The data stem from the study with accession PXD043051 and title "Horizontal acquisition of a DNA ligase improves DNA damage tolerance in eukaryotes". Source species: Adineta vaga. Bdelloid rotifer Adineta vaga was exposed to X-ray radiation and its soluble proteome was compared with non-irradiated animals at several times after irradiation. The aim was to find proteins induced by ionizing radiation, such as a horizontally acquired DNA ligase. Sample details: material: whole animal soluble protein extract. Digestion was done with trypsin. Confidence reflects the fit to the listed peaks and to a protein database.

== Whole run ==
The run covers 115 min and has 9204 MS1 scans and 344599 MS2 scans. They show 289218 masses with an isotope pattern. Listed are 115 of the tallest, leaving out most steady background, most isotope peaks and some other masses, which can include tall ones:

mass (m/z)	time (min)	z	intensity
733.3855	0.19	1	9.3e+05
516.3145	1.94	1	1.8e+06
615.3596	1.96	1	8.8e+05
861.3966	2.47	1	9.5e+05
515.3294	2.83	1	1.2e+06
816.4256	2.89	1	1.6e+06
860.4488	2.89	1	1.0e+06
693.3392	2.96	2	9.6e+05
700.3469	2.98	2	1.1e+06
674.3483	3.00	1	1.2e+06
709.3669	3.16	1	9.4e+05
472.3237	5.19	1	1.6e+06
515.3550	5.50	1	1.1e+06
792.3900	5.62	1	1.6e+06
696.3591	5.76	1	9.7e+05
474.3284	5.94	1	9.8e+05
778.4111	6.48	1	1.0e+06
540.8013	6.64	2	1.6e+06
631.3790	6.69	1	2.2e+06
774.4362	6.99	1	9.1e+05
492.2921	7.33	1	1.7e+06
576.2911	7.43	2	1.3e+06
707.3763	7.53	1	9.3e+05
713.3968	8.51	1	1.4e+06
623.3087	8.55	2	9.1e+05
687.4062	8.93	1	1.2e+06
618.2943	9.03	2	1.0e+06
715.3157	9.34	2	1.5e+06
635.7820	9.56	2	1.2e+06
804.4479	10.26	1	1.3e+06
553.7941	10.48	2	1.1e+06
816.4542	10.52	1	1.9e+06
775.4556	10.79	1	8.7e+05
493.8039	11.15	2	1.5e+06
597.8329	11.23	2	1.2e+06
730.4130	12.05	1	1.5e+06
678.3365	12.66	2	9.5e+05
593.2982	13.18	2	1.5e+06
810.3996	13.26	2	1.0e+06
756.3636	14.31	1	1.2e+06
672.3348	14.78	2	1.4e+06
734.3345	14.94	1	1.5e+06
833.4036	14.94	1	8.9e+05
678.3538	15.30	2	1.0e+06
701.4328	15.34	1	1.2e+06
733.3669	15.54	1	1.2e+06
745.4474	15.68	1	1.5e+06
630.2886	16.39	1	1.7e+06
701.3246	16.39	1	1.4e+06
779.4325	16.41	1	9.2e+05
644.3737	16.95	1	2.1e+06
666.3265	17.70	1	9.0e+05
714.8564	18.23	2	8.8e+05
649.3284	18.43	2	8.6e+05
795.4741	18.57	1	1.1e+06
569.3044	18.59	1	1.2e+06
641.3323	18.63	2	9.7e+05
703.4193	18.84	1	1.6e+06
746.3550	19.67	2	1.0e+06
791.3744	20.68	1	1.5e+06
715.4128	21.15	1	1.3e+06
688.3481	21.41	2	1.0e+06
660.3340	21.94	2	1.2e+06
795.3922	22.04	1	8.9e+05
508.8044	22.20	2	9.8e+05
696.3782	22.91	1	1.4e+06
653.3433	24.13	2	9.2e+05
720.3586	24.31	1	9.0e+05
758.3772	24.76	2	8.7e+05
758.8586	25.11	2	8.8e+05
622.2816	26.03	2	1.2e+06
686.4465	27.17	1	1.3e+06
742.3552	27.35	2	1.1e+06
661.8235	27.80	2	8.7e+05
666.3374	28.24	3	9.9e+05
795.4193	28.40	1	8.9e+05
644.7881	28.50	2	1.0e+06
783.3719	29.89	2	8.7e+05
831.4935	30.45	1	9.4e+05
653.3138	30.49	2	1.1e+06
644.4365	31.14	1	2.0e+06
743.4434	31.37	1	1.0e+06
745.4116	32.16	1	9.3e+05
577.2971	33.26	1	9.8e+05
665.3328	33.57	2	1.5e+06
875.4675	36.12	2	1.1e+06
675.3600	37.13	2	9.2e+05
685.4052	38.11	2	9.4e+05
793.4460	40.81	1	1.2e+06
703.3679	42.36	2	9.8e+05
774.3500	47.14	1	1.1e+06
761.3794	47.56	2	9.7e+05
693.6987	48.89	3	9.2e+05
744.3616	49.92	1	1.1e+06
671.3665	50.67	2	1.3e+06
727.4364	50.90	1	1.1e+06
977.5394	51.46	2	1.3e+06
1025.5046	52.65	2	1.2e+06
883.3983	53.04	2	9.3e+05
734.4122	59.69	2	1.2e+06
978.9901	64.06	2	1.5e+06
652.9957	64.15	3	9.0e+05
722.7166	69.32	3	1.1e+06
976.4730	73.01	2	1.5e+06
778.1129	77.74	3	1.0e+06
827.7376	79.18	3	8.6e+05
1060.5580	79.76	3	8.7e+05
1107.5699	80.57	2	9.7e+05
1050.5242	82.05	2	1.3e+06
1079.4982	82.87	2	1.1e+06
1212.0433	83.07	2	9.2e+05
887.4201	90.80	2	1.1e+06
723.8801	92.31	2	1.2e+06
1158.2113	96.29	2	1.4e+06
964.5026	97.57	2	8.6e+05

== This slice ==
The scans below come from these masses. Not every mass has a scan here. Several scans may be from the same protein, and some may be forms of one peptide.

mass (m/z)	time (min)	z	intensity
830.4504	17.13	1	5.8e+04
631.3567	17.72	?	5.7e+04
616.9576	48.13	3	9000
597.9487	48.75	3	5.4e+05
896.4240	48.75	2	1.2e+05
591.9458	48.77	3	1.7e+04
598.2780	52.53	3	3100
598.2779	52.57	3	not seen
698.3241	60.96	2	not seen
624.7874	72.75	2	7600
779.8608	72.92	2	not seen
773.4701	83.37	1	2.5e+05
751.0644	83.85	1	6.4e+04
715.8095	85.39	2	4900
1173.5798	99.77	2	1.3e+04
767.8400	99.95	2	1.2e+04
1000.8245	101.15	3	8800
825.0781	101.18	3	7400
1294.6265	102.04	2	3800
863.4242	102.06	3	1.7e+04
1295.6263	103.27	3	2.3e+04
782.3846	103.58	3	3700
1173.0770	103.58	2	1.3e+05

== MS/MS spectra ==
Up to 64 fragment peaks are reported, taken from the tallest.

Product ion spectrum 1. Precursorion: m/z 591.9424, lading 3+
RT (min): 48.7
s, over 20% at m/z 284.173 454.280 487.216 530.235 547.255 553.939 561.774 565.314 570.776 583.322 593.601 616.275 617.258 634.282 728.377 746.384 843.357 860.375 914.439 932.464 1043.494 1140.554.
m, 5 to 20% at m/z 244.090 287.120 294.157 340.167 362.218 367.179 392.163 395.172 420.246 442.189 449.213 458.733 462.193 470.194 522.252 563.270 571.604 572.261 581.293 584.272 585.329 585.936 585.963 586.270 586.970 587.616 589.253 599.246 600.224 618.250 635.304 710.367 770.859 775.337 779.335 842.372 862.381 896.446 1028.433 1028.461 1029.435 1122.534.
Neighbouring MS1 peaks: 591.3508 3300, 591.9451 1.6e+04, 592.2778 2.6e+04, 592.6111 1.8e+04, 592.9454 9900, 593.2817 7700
Suggested sequence: DKNEFPE(-18.01)WYEGLHK, favoured, 70%; alternatively DKNEFPEWYE(-18.01)GLHK, outside chance, 10%
Interpreted peaks, assuming the first: y6 746.384 | b5 634.282 | y5 583.322 | y9-18^2+ 561.774 | y6-18 728.377 | b5-17 617.258 | y8 1043.494 | y9^2+ 570.776 | b4 487.216 | y7 932.464 | y2 284.173 | y5-18 565.314 | y4 454.280 | b5-18 616.275 | y9 1140.554 | b8 1028.461 | b7 842.372 | y10-18^2+ 635.304 | y9-18 1122.534 | b4-17 470.194 | p-17^3+ 586.270 | b3-18 340.167 | PE(-18.01)W internal 395.172 | y8^2+ 522.252 | p-18^3+ 585.936

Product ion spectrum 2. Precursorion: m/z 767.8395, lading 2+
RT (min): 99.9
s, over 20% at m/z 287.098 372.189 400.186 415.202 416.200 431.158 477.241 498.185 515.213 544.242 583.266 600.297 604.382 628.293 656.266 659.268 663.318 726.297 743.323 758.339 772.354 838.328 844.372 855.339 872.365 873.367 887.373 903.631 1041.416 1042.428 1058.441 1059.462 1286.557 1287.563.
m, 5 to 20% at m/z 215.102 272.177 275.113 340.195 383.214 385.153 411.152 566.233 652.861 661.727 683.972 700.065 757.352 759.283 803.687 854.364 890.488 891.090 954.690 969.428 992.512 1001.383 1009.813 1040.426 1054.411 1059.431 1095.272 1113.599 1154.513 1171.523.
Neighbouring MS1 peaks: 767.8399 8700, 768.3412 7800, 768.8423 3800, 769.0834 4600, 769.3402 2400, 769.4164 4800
Suggested sequence: DGNIDLDEWLDVM, secure, 99%
Interpreted peaks: b8 872.365 | b3 287.098 | b6 628.293 | b11 13C 1287.563 | b7 743.323 | LDEW internal 544.242 | b8-17 855.339 | b9 1058.441 | a6 600.297 | a4 372.189 | b5 515.213 | b11 1286.557 | DEW internal 431.158 | b5-17 498.185 | y5 663.318 | b7-17 726.297 | y4 477.241 | b9-17 1041.416 | a8 844.372 | b4 400.186 | b9-18 1040.426 | b10 1171.523 | b10-17 1154.513 | b8-18 854.364

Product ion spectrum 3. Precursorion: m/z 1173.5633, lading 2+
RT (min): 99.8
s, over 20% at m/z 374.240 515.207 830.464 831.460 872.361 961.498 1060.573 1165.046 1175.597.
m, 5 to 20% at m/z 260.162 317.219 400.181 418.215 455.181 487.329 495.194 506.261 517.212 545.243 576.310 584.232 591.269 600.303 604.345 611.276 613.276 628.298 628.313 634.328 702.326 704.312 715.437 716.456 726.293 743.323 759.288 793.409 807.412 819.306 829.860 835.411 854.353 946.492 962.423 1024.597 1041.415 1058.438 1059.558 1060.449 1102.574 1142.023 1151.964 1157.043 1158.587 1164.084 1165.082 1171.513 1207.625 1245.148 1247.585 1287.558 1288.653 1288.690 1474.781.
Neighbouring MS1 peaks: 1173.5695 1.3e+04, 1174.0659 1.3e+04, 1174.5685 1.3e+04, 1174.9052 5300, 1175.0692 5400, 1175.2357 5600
Compared with scan 2, the neutral mass is about 811.45 Da heavier. Shared peaks include scan 2's b4, b5, b6, b7, b8, b9 and b10. Moved by the same mass: that scan's y4 to 1288.690 (y12 here), y5 to 1474.781 (y13 here).
Suggested sequence: DGNIDLDEWLDVMN(+0.98)DIIGGLK, secure, 99%
Interpreted peaks: y9 961.498 | y11 1175.597 | y4 374.240 | y10 1060.573 | y8 13C 831.460 | y8 830.464 | b8 872.361 | b5 515.207 | p-17^2+ 1165.046 | b9 1058.438 | b7 743.323 | b8-18 854.353 | b9-17 1041.415 | y12 1288.690 | y13 1474.781 | b6 628.298 | y7 715.437 | b7-17 726.293 | b6-17 611.276 | b4 400.181 | y14-18^2+ 793.409 | y5 487.329 | y11-17 1158.587 | a6 600.303 | b10 1171.513 | y3 317.219

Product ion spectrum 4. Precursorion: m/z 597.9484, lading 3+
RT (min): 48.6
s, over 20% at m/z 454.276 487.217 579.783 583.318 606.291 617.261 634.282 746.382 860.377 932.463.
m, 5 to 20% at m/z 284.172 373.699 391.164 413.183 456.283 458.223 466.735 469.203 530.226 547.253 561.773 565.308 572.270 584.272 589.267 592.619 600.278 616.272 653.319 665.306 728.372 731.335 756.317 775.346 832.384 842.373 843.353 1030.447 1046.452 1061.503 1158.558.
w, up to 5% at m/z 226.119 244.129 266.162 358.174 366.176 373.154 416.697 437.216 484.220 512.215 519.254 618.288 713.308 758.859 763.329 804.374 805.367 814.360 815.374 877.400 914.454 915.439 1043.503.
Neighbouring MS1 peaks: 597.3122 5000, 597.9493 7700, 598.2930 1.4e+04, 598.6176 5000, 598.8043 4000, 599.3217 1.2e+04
Suggested sequence: DKNEFPEWYEGLHK, secure, 99%
Interpreted peaks: y6 746.382 | b5 634.282 | y5 583.318 | b7 860.377 | y7 932.463 | y9^2+ 579.783 | b5-17 617.261 | y4 454.276 | b4 487.217 | a5 606.291 | y9 1158.558 | y5-18 565.308 | y2 284.172 | PEW internal 413.183 | y10^2+ 653.319 | a7 832.384 | NEF internal 391.164 | b5-18 616.272 | y7-17^2+ 458.223 | b6 731.335 | y8 1061.503 | y6-18 728.372 | b7-17 843.353 | b8 1046.452 | y7^2+ 466.735 | b4-18 469.203 | b7-18 842.373 | y6^2+ 373.699 | b3 358.174 | EGLH internal 437.216 | y8-18 1043.503 | y7-17 915.439 | y7-18 914.454 | KNEF internal 519.254 | y2-18 266.162 | NEF-18 internal 373.154 | b2-18 226.119 | b13-18^2+ 814.360 | b6^2+ 366.176 | b2 244.129

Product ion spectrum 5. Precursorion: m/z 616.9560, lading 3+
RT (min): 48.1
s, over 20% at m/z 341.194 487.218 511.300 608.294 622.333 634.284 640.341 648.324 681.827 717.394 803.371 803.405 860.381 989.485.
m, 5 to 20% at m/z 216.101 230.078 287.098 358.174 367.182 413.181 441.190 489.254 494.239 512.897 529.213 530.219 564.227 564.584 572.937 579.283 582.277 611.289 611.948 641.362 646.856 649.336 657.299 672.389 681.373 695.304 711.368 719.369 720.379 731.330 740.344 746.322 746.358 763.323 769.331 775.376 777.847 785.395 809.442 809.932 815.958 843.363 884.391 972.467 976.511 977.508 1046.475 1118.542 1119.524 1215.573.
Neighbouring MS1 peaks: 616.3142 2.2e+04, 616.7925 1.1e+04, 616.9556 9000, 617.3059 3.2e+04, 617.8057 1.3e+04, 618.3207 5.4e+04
Compared with scan 4, this peptide measures about 57.02 Da heavier. The peaks in common include scan 4's b3, b4, b5, b6 and b7. Moved by the same mass: scan 4's y2 to 341.194, y4 to 511.300, y5 to 640.341, y6 to 803.405, y7 to 989.485.
Suggested sequence: DKNEFPEWYEGLH(+57.02)K, uncertain, 55%; alternatively DKNEFPEWYEGLHK(+57.02), outside chance, 20%
Interpreted peaks, assuming the first: y6 803.405 | y5 640.341 | b7 860.381 | b5 634.284 | y9^2+ 608.294 | y7 989.485 | b4 487.218 | y10^2+ 681.827 | y5-18 622.333 | y2 341.194 | y4 511.300 | y12^2+ 803.371 | EGLH(+57.02) internal 494.239 | b7-17 843.363 | y9 1215.573 | p-17^3+ 611.289 | y8 1118.542 | y6-18 785.395 | y11^2+ 746.358 | PEW internal 413.181 | b6 731.330 | y7-17 972.467 | b3 358.174 | b12-17^2+ 746.322

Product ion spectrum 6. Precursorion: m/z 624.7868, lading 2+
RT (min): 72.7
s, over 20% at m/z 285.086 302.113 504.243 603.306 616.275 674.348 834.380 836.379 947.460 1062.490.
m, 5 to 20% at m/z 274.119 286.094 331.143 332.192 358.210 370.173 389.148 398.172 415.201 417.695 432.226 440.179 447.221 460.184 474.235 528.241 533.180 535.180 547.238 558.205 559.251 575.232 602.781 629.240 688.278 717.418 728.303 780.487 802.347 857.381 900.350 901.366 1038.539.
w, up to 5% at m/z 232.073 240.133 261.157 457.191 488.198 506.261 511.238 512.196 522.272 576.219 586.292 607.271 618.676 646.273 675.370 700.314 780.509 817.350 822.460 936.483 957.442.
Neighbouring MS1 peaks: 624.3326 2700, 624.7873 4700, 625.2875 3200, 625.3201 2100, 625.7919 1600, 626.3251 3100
Suggested sequence: WDLC(+57.02)AVGDANK, secure, 99%
Interpreted peaks: y8 834.380 | y6 603.306 | y7 674.348 | y10 1062.490 | y5 504.243 | y9 947.460 | p-17^2+ 616.275 | b2 302.113 | b4 575.232 | b3 415.201 | y9^2+ 474.235 | b7 802.347 | y3 332.192 | a2 274.119 | y4 447.221 | DLC(+57.02) internal 389.148 | y8^2+ 417.695 | C(+57.02)AV internal 331.143 | a4 547.238 | DLC(+57.02)A internal 460.184 | y6-17 586.292 | y8-17 817.350 | y2 261.157 | b5 646.273

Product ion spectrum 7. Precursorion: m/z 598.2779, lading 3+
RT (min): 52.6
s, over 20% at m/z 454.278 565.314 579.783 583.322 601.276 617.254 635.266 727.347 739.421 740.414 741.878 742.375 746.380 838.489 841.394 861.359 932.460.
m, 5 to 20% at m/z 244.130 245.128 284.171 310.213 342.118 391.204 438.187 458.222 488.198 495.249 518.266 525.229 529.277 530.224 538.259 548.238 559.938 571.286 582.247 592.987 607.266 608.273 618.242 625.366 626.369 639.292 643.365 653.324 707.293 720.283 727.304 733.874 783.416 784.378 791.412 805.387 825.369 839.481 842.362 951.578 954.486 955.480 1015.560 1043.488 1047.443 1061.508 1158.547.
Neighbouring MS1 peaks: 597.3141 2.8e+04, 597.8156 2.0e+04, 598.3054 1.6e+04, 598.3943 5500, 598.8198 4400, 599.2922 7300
Compared with scan 4, the neutral mass is about 0.99 Da heavier. The peaks in common include that scan's y4, y5, y6, y7, y8, y9, y9^2+ and y10^2+. Moved by the same mass: that scan's b4 to 488.198, b5 to 635.266, b7 to 861.359, b8 to 1047.443.
Suggested sequence: DKN(+0.98)EFPEWYEGLHK, probable, 95%
Interpreted peaks: y6 746.380 | b5 635.266 | b7 861.359 | y7 932.460 | y9^2+ 579.783 | y5 583.322 | b5-18 617.254 | y4 454.278 | y5-18 565.314 | y9 1158.547 | b4 488.198 | y7-17^2+ 458.222 | b5-17 618.242 | y2 284.171 | y8-18 1043.488 | b8 1047.443 | y8 1061.508 | y10^2+ 653.324 | y13^3+ 559.938 | b2 244.130 | FP internal 245.128

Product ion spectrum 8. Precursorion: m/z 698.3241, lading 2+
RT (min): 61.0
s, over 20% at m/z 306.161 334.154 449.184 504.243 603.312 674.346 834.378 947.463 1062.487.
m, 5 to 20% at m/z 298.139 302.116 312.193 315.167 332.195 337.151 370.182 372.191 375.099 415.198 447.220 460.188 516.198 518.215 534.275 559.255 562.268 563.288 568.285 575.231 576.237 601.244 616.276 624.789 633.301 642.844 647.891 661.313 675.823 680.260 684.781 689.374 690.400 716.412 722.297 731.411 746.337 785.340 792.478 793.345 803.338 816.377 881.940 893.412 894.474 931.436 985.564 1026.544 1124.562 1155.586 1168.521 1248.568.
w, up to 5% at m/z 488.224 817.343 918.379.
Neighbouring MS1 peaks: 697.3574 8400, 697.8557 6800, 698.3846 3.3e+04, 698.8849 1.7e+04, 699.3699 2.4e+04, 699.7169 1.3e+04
Relative to scan 6, this peptide measures about 147.07 Da heavier. Shared peaks include scan 6's y3, y4, y5, y6, y7, y8, y9 and y10. Moved by the same mass: that scan's b2 to 449.184 (b3 here), b3 to 562.268 (b4 here), b4 to 722.297 (b5 here), b5 to 793.345 (b6 here).
Suggested sequence: FWDLC(+57.02)AVGDANK, secure, 99%
Interpreted peaks: y10 1062.487 | y8 834.378 | b3 449.184 | y5 504.243 | y7 674.346 | y9 947.463 | y6 603.312 | a2 306.161 | b2 334.154 | y11-17^2+ 616.276 | a4 534.275 | y4 447.220 | y11^2+ 624.789 | b4 562.268 | y3 332.195 | b5 722.297 | DLC(+57.02)A internal 460.188 | WDL internal 415.198 | y8-18 816.377 | WDLC(+57.02) internal 575.231 | b6 793.345 | WD internal 302.116 | y3-17 315.167 | y11 1248.568 | y8-17 817.343

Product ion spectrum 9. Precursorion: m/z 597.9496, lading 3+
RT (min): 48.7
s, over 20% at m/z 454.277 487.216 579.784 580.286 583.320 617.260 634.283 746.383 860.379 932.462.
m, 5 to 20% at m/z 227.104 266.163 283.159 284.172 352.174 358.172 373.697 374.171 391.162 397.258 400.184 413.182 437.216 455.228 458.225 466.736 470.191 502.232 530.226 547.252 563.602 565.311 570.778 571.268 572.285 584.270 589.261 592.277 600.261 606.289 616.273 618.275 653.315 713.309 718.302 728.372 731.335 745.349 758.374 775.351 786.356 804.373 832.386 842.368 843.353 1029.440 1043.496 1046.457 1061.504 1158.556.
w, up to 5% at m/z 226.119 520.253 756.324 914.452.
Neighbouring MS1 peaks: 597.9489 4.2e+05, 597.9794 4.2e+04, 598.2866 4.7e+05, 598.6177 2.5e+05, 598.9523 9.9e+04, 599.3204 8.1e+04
Same precursor as scan 4 and at about the same time. Recurring here: scan 4's y6, y6^2+, y7, y7^2+, y8, y9, y9^2+ and y10^2+.
Suggested sequence: DKNEFPEWYEGLHK, secure, 98%
Interpreted peaks: y6 746.383 | b5 634.283 | y5 583.320 | b7 860.379 | y7 932.462 | y4 454.277 | y9^2+ 13C 580.286 | y9^2+ 579.784 | b5-17 617.260 | b4 487.216 | y5-18 565.311 | y7-17^2+ 458.225 | y8 1061.504 | y2 284.172 | y9 1158.556 | b8 1046.457 | b7-17 843.353 | a5 606.289 | y6-18 728.372 | NEF internal 391.162 | a7 832.386 | EGLH internal 437.216 | b4-17 470.191 | b5-18 616.273 | y9-17^2+ 571.268 | PEW internal 413.182 | y6^2+ 373.697 | y10^2+ 653.315 | y8-18 1043.496 | y7^2+ 466.736 | b6 731.335 | y3 397.258 | b3 358.172 | y9-18^2+ 570.778 | b2-17 227.104 | y2-18 266.163 | p-17^3+ 592.277 | EFP internal 374.171 | b7-18 842.368 | b8-17 1029.440 | y5-18^2+ 283.159 | y7-18 914.452 | b2-18 226.119

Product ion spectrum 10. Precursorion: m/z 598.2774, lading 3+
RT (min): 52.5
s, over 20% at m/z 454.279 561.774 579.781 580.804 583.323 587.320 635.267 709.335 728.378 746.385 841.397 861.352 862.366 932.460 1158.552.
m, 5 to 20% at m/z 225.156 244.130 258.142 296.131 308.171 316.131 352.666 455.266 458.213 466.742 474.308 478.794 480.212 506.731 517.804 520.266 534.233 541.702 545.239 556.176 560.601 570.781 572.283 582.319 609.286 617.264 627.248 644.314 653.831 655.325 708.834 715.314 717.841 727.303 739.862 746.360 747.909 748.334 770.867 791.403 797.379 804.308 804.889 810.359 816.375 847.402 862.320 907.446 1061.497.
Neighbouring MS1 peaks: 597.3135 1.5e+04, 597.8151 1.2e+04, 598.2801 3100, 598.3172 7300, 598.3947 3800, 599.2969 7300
Same precursor as scan 7 and at about the same time. Recurring here: that scan's b7, y4, y5, y6, y7, y8, y9 and y9^2+.
Suggested sequence: DKN(+0.98)EFPEWYEGLHK, secure, 98%
Interpreted peaks: y6 746.385 | b5 635.267 | b7 861.352 | y9^2+ 579.781 | y5 583.323 | y7 932.460 | y9 1158.552 | y4 454.279 | y11-17^2+ 709.335 | y6-18 728.378 | y11-18^2+ 708.834 | EW internal 316.131 | y7^2+ 466.742 | y9-18^2+ 570.781 | y10-18^2+ 644.314 | y11^2+ 717.841 | b2 244.130 | y7-17^2+ 458.213 | GLH internal 308.171 | y8 1061.497 | b5-18 617.264

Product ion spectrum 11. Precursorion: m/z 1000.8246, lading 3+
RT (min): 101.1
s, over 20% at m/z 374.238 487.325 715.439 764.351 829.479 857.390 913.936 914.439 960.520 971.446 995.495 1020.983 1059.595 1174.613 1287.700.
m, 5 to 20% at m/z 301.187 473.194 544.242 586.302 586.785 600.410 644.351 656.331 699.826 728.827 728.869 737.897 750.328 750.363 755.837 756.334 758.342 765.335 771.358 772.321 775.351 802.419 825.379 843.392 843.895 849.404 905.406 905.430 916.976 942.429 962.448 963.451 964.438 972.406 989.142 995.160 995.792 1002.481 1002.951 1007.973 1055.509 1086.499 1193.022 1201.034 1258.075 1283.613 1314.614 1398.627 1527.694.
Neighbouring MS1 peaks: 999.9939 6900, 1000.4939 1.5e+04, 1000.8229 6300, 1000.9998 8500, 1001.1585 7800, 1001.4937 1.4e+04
Compared with scan 3, this peptide measures about 654.34 Da heavier. Recurring here: scan 3's y4, y5 and y7.
Suggested sequence: AVGDANKDGNIDLDEWLDVMNDIIGGLK, secure, 99%
Interpreted peaks: y11 1174.613 | y9 960.520 | y8 829.479 | b15^2+ 764.351 | b16^2+ 857.390 | y4 374.238 | a10 914.439 | y10 1059.595 | p-17^3+ 13C 995.495 | y5 487.325 | b17^2+ 913.936 | y12 1287.700 | y7 715.439 | b18^2+ 971.446 | b19^2+ 1020.983 | b14^2+ 699.826 | b11 1055.509 | LDEW internal 544.242 | y12^2+ 644.351 | p-17^3+ 995.160 | b20^2+ 1086.499 | b7 656.331 | b22^2+ 1201.034 | b8 771.358 | b17-17^2+ 905.430 | y6 600.410 | b10 942.429 | b18-18^2+ 962.448 | b15 1527.694 | b15-17^2+ 13C 756.334 | y13-17^2+ 728.869 | b13 1283.613 | b15-17^2+ 755.837

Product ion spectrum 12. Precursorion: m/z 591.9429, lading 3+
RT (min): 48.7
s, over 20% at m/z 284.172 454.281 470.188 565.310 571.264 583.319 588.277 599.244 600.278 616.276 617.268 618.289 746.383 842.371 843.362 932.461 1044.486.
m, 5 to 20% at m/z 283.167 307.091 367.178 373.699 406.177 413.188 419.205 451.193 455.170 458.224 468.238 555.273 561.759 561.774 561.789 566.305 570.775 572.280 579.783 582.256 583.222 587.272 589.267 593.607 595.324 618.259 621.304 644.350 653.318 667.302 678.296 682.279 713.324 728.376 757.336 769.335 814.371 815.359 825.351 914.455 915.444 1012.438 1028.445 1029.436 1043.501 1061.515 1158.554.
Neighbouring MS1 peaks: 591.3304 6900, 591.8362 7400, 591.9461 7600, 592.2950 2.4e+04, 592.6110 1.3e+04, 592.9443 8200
Suggested sequence: D(-18.01)KNEFPEWYEGLHK, uncertain, 45%; alternatively DKNE(-18.01)FPEWYEGLHK, uncertain, 40%
Interpreted peaks, assuming the first: y6 746.383 | y5 583.319 | b5 616.276 | y7 932.461 | y5-18 565.310 | y4 454.281 | b7 842.371 | b5-17 599.244 | y9-17^2+ 571.264 | y8-17 1044.486 | a5 588.277 | y2 284.172 | y9^2+ 579.783 | y6^2+ 373.699 | y6-18 728.376 | y7-18 914.455 | y8 1061.515 | y7-17^2+ 458.224 | b8 1028.445 | y7-17 915.444 | b4-18 451.193 | b13^2+ 814.371 | y8-18 1043.501 | y10^2+ 653.318 | y9-18^2+ 570.775 | b7-17 825.351 | b6 713.324 | y9 1158.554

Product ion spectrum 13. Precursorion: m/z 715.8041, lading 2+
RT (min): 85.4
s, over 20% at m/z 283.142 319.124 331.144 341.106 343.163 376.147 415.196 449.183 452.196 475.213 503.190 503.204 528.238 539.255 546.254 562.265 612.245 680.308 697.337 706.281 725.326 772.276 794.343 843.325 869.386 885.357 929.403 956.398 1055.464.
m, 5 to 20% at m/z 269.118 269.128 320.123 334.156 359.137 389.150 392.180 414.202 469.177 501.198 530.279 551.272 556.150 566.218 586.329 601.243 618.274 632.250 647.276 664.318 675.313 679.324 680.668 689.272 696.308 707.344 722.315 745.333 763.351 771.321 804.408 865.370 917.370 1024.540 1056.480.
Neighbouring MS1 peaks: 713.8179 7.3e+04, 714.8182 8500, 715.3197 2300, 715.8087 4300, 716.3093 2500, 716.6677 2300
Suggested sequence: YFWDLC(+57.02)AVGDAN, secure, 99%
Interpreted peaks: b7 956.398 | b4 612.245 | y7 706.281 | FWD internal 449.183 | y6 546.254 | b5 725.326 | y6-18 528.238 | a2 283.142 | b6 885.357 | a5 697.337 | y5 475.213 | WDL internal 415.196 | C(+57.02)AV internal 331.144 | y4 376.147 | AVGD internal 343.163 | FWDL internal 562.265 | b8 1055.464 | y3 319.124 | DLC(+57.02) internal 389.150 | y9-17 917.370

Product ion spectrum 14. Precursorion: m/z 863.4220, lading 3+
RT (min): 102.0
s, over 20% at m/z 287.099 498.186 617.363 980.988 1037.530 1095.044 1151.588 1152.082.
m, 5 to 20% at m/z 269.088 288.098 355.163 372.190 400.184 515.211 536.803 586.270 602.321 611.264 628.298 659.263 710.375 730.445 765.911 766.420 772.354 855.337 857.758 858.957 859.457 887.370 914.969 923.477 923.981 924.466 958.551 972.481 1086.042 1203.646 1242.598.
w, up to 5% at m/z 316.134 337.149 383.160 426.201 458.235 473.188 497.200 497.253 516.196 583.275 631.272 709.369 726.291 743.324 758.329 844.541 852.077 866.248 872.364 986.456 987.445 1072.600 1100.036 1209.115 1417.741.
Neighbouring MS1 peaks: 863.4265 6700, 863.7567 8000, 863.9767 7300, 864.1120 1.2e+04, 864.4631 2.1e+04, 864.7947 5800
Relative to scan 2, this peptide measures about 1053.58 Da heavier. Shared peaks include scan 2's b3, b4, b5, b6, b7 and b8.
Suggested sequence: DGNIDLDEWLDVMNDIIGGLKDK, secure, 99%
Interpreted peaks: y19^2+ 1095.044 | y18^2+ 1037.530 | y17^2+ 980.988 | y20^2+ 13C 1152.082 | b3 287.099 | y6 617.363 | b5-17 498.186 | y20^2+ 1151.588 | a4 372.190 | b5 515.211 | y16^2+ 13C 923.981 | y7 730.445 | y15^2+ 13C 859.457 | p-17^3+ 857.758 | y11 1203.646 | b3-18 269.088 | y16^2+ 923.477 | b4 400.184 | y14^2+ 765.911 | y15^2+ 858.957 | y11^2+ 602.321 | b6-17 611.264 | y10^2+ 536.803 | b8-17 855.337 | y9 958.551 | b6 628.298 | y19-18^2+ 1086.042 | y17-17^2+ 972.481 | y16-17^2+ 914.969 | y10 1072.600 | DLDE internal 473.188 | b8 872.364 | b5-18 497.200 | b7-17 726.291 | b7 743.324 | y13 1417.741 | y13^2+ 709.369 | b4-17 383.160

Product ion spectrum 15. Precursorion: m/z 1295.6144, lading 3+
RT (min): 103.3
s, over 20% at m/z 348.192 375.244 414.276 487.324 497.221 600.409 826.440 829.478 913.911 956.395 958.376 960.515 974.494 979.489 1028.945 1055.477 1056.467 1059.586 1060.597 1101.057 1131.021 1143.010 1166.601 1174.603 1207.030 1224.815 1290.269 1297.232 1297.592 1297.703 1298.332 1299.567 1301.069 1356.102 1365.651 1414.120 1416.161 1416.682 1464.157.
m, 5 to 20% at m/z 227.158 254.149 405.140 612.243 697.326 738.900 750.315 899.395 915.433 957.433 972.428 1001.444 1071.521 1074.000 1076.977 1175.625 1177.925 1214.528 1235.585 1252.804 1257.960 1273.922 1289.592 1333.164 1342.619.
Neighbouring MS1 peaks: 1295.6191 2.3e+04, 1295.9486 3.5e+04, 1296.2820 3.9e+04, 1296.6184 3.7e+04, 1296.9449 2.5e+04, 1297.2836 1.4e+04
Relative to scan 11, the neutral mass is about 884.37 Da heavier. The peaks in common include scan 11's y5, y6, y8, y9, y10 and y11. Shifted by that mass, divided by the ion's charge: that scan's b16^2+ to 1299.567 (b22^2+ here), b17^2+ to 1356.102 (b23^2+ here).
Suggested sequence: YFWDLC(+57.02)AVGDANKDGNIDLDEWLDVMNDIIGGLK, probable, 90%
Interpreted peaks: y9 960.515 | b8 1055.477 | y11 1174.603 | b7 956.395 | y5 487.324 | b23^2+ 1356.102 | y10 1059.586 | b22^2+ 1299.567 | y8 829.478 | b16^2+ 913.911 | b3 497.221 | y6 600.409 | p-18^3+ 1289.592 | b4 612.243

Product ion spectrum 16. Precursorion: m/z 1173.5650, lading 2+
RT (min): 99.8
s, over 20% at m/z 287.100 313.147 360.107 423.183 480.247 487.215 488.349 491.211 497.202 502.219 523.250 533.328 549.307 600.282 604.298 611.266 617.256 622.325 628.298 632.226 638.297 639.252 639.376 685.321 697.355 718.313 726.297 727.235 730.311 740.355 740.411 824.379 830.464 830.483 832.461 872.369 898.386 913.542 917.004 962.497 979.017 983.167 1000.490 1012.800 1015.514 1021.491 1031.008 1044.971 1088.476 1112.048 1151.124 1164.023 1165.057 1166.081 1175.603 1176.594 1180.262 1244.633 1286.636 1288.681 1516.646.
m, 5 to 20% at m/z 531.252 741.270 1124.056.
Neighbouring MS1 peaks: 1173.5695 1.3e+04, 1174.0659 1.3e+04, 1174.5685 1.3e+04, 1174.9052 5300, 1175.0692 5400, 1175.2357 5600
Same neutral mass and time as scan 3, whose b6, b8, y8, y11 and y12 are here too. So this is probably the same peptide, although on its own this scan gives no match.
Suggested sequence: unassigned

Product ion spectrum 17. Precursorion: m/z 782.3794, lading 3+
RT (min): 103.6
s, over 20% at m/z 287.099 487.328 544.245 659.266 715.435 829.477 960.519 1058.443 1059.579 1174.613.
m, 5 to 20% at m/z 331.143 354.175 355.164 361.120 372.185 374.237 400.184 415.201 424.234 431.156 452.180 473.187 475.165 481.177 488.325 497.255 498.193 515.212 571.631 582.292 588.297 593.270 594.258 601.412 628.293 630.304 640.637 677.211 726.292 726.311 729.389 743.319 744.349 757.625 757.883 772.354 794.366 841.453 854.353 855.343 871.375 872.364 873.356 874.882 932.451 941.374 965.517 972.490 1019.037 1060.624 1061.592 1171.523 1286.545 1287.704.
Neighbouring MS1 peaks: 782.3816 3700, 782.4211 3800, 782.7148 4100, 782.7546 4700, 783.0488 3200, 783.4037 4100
Against scan 3, this peptide measures about 1.00 Da lighter. The peaks in common include scan 3's b6, b7, b8, b9, b10, y4, y5 and y7. Shifted by that mass: scan 3's y8 to 829.477, y9 to 960.519, y10 to 1059.579, y11 to 1174.613, y12 to 1287.704.
Suggested sequence: DGNIDLDEWLDVMNDIIGGLK, secure, 99%
Interpreted peaks: y8 829.477 | y9 960.519 | y11 1174.613 | b9 1058.443 | y7 715.435 | y10 1059.579 | y5 487.328 | b3 287.099 | b7 743.319 | b4 400.184 | b5 515.212 | b8 872.364 | b8-18 854.353 | DLDE internal 473.187 | b6 628.293 | y12 1287.704 | b10 1171.523 | b11 1286.545 | MND internal 361.120 | b8-17 855.343 | DEW internal 431.156 | y4 374.237 | a4 372.185 | b7-17 726.292 | WLD internal 415.201

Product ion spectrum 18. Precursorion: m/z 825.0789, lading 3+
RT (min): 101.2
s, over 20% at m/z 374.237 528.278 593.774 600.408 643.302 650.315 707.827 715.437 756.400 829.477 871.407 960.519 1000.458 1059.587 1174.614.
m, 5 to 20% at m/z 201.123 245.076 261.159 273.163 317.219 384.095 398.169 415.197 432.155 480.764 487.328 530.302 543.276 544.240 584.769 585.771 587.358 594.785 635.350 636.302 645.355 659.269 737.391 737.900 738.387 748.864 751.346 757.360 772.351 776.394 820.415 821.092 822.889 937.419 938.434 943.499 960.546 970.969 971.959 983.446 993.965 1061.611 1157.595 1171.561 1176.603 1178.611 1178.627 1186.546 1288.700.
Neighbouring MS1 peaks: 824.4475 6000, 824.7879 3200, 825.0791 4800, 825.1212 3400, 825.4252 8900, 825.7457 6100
Compared with scan 17, the neutral mass is about 128.10 Da heavier. Shared peaks include that scan's y4, y5, y7, y8, y9, y10 and y11. Shifted by that mass: that scan's b3 to 415.197 (b4 here), b4 to 528.278 (b5 here), b5 to 643.302 (b6 here), b6 to 756.400 (b7 here), b7 to 871.407 (b8 here).
Suggested sequence: KDGNIDLDEWLDVMNDIIGGLK, secure, 99%
Interpreted peaks: y8 829.477 | b9 1000.458 | y9 960.519 | y11 1174.614 | b12^2+ 707.827 | y4 374.237 | b6 643.302 | b10^2+ 593.774 | b5 528.278 | y7 715.437 | y6 600.408 | b11^2+ 650.315 | b8 871.407 | y10 1059.587 | b7 756.400 | b10 1186.546 | y11-17 1157.595 | b13^2+ 757.360 | y5 487.328 | b16^2+ 937.419 | LDEW internal 544.240 | DE internal 245.076 | y9^2+ 480.764 | b4 415.197 | b4-17 398.169 | b14^2+ 822.889 | b10-18^2+ 584.769 | y10^2+ 530.302 | b7-18 738.387 | y3 317.219 | b17^2+ 993.965 | y9-17 943.499 | y13^2+ 737.391 | y12-18^2+ 635.350 | b9-17 983.446

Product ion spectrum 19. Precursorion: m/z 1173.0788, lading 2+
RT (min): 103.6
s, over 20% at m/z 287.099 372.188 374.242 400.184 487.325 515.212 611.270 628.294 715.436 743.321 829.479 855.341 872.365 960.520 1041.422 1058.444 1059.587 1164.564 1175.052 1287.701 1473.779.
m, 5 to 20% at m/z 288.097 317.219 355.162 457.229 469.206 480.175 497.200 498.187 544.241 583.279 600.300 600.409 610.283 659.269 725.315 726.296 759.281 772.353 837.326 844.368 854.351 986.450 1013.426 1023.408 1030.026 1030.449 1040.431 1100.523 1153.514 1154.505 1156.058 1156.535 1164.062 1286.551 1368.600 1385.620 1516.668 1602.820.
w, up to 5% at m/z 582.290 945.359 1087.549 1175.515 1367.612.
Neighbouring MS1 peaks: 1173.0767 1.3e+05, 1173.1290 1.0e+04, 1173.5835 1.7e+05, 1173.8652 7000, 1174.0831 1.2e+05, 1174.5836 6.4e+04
The same neutral mass as scan 17, in a different charge state and at about the same time. Shared peaks include scan 17's b11, y4, y5, y7, y8, y9, y10 and y12.
Suggested sequence: DGNIDLDEWLDVMNDIIGGLK, secure, 99%
Interpreted peaks: y9 960.520 | y4 374.242 | b8 872.365 | b9 1058.444 | y12 1287.701 | y8 829.479 | b5 515.212 | b6 628.294 | y5 487.325 | b3 287.099 | b7 743.321 | y10 1059.587 | p-17^2+ 1164.564 | b4 400.184 | b9-17 1041.422 | b8-17 855.341 | y13 1473.779 | b6-17 611.270 | a4 372.188 | y7 715.436 | b5-17 498.187 | p-18^2+ 1164.062 | b12 1385.620 | b11 1286.551 | b10-17 1154.505 | y6 600.409 | b8-18 854.351 | a9 1030.449 | b5-18 497.200 | b9-18 1040.431 | b7-17 726.296 | a6 600.300 | b6-18 610.283 | y14 1602.820 | y3 317.219 | b10-18 1153.514 | b7-18 725.315 | a8 844.368 | y18^2+ 1030.026 | IDLD internal 457.229 | b12-17 1368.600 | b13 1516.668 | LDEW internal 544.241 | b12-18 1367.612

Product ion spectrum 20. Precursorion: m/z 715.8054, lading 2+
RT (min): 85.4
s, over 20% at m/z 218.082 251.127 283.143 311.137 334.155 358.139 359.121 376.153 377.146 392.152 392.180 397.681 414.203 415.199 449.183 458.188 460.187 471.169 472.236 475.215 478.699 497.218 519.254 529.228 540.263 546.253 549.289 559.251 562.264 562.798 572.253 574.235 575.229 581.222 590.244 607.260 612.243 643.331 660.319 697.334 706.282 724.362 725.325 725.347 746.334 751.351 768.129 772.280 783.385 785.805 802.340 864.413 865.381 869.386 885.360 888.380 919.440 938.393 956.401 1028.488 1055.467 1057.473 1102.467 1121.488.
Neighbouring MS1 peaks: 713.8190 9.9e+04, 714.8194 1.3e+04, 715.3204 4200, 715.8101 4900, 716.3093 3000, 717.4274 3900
Same precursor as scan 13 and at about the same time. Shared peaks include scan 13's b5, b6, b7, b8, y4, y5, y6 and y7.
Suggested sequence: YFWDLC(+57.02)AVGDAN, secure, 99%
Interpreted peaks: b5 725.325 | b4 612.243 | y5 475.215 | a5 697.334 | y6 546.253 | b6 885.360 | b8 1055.467 | WDLC(+57.02) internal 575.229 | b2 311.137 | b7 956.401 | a2 283.143 | y7 706.282 | FWD internal 449.183 | y4-18 358.139 | DLC(+57.02)A internal 460.187 | y4-17 359.121 | y6-17 529.228 | y5-17 458.188 | y4 376.153 | FWDL internal 562.264 | b7-18 938.393 | WDL internal 415.199 | b3 497.218 | y10-18 1102.467 | y8-17 802.340

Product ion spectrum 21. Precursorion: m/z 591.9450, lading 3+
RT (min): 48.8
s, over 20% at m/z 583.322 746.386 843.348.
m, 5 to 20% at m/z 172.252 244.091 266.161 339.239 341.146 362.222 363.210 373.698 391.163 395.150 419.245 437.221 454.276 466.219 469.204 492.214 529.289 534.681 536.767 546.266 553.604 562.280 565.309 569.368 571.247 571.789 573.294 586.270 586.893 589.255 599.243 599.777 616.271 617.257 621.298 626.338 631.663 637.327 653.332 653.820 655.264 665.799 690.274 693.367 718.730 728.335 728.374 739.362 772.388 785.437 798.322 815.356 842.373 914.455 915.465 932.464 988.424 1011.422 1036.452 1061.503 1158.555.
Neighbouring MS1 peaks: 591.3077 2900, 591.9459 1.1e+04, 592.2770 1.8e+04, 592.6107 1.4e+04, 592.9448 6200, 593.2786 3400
Against scan 4, the neutral mass is about 18.01 Da lighter. Recurring here: that scan's y4, y5, y6, y6^2+, y7, y8 and y9. Shifted by that mass: scan 4's b4 to 469.204, b5 to 616.271, b7 to 842.373.
Suggested sequence: DKNE(-18.01)FPEWYEGLHK, favoured, 70%; alternatively D(-18.01)KNEFPEWYEGLHK, outside chance, 20%
Interpreted peaks, assuming the first: y6 746.386 | y5 583.322 | b5-17 599.243 | b7 842.373 | y7 932.464 | b5 616.271 | y5-18 565.309 | b3-17 341.146 | y4 454.276 | y6-18 728.374 | y9 1158.555 | y13^3+ 553.604 | y2-18 266.161 | y6^2+ 373.698 | p-17^3+ 586.270 | y7-18 13C 915.465 | b8-17 1011.422 | b4 469.204 | y8 1061.503 | y7-18 914.455

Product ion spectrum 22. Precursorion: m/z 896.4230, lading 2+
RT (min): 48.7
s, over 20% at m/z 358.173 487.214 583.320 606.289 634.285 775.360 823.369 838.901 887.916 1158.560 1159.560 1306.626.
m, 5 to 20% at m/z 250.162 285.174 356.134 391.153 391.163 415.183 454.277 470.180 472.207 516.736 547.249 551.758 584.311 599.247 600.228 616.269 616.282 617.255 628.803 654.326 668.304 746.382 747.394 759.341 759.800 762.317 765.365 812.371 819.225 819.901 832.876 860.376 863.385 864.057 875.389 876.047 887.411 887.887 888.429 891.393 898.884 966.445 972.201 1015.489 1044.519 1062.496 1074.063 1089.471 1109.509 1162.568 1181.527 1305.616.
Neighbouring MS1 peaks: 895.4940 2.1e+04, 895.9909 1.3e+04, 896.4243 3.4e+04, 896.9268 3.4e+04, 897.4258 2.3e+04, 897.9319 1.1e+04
The same neutral mass as scan 9, in a different charge state and at about the same time. Shared peaks include that scan's b3, b4, b5, b7, y4, y5, y6 and y9.
Suggested sequence: DKNEFPEWYEGLHK, secure, 99%
Interpreted peaks: y9 13C 1159.560 | y9 1158.560 | b5 634.285 | p-17^2+ 887.916 | y5 583.320 | b4 487.214 | b13^2+ 823.369 | a5 606.289 | b3 358.173 | y13^2+ 838.901 | b5-17 617.255 | y6 746.382 | b7 860.376 | y10 1305.616 | p-18^2+ 887.411 | y4 454.277 | b5-18 616.269 | NEF internal 391.163

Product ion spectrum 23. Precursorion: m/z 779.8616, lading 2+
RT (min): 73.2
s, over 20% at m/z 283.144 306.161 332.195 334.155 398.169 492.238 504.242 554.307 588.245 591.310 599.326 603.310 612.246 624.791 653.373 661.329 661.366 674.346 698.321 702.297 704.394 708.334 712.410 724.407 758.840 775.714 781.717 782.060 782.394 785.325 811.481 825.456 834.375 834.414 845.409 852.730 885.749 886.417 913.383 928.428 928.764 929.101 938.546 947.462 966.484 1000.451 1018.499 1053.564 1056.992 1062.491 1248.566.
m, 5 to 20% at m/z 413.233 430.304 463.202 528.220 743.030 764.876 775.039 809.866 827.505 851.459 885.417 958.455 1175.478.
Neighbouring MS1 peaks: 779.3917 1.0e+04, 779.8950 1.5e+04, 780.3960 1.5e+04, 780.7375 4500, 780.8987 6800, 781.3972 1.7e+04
Compared with scan 8, this peptide measures about 163.07 Da heavier. Shared peaks include that scan's y5, y6, y7, y8, y9, y10, y11 and y11^2+. Moved by the same mass: that scan's b3 to 612.246 (b4 here).
Suggested sequence: YFWDLC(+57.02)AVGDANK, probable, 90%
Interpreted peaks: y8 834.375 | y5 504.242 | y7 674.346 | y10 1062.491 | y11 1248.566 | y9 947.462 | a2 283.144 | y11^2+ 624.791 | b4 612.246 | y6 603.310 | y12^2+ 698.321 | y3 332.195

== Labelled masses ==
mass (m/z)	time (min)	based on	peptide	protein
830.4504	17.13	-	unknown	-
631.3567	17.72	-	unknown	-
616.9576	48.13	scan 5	DKNEFPEWYEGLH(+57.02)K (uncertain)	EF-hand domain-containing protein (A0A815IEC4), if the peptide is right
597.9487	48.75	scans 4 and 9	DKNEFPEWYEGLHK	EF-hand domain-containing protein (A0A815IEC4)
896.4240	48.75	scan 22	DKNEFPEWYEGLHK	EF-hand domain-containing protein (A0A815IEC4)
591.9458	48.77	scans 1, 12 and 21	DKNEFPE(-18.01)WYEGLHK (uncertain)	EF-hand domain-containing protein (A0A815IEC4), if the peptide is right
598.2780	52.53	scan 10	DKN(+0.98)EFPEWYEGLHK	EF-hand domain-containing protein (A0A815IEC4)
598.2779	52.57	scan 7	DKN(+0.98)EFPEWYEGLHK	EF-hand domain-containing protein (A0A815IEC4)
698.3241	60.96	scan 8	FWDLC(+57.02)AVGDANK	EF-hand domain-containing protein (A0A815IEC4)
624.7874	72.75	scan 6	WDLC(+57.02)AVGDANK	EF-hand domain-containing protein (A0A815IEC4)
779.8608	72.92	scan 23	YFWDLC(+57.02)AVGDANK	EF-hand domain-containing protein (A0A815IEC4)
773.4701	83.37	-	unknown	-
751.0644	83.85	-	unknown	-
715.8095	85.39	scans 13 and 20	YFWDLC(+57.02)AVGDAN	EF-hand domain-containing protein (A0A815IEC4)
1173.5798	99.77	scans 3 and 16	DGNIDLDEWLDVMN(+0.98)DIIGGLK	EF-hand domain-containing protein (A0A815IEC4)
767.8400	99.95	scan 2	DGNIDLDEWLDVM	EF-hand domain-containing protein (A0A815IEC4)
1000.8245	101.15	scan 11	AVGDANKDGNIDLDEWLDVMNDIIGGLK	EF-hand domain-containing protein (A0A815IEC4)
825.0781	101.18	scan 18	KDGNIDLDEWLDVMNDIIGGLK	EF-hand domain-containing protein (A0A815IEC4)
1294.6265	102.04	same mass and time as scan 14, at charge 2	DGNIDLDEWLDVMNDIIGGLKDK	EF-hand domain-containing protein (A0A815IEC4)
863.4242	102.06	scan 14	DGNIDLDEWLDVMNDIIGGLKDK	EF-hand domain-containing protein (A0A815IEC4)
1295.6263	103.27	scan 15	YFWDLC(+57.02)AVGDANKDGNIDLDEWLDVMNDIIGGLK	EF-hand domain-containing protein (A0A815IEC4)
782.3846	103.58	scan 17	DGNIDLDEWLDVMNDIIGGLK	EF-hand domain-containing protein (A0A815IEC4)
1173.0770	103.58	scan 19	DGNIDLDEWLDVMNDIIGGLK	EF-hand domain-containing protein (A0A815IEC4)

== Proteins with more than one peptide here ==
- Scans 2, 3, 4, 6, 7, 8, 9, 10, 11, 12, 13, 14, 15, 17, 18, 19, 20, 21, 22 and 23: 11 peptides of EF-hand domain-containing protein (BJG266_LOCUS14676, A0A815IEC4, Adineta steineri). These scans cover residues 68-115 of its 190 residues. Scans 1 and 5 may belong here too.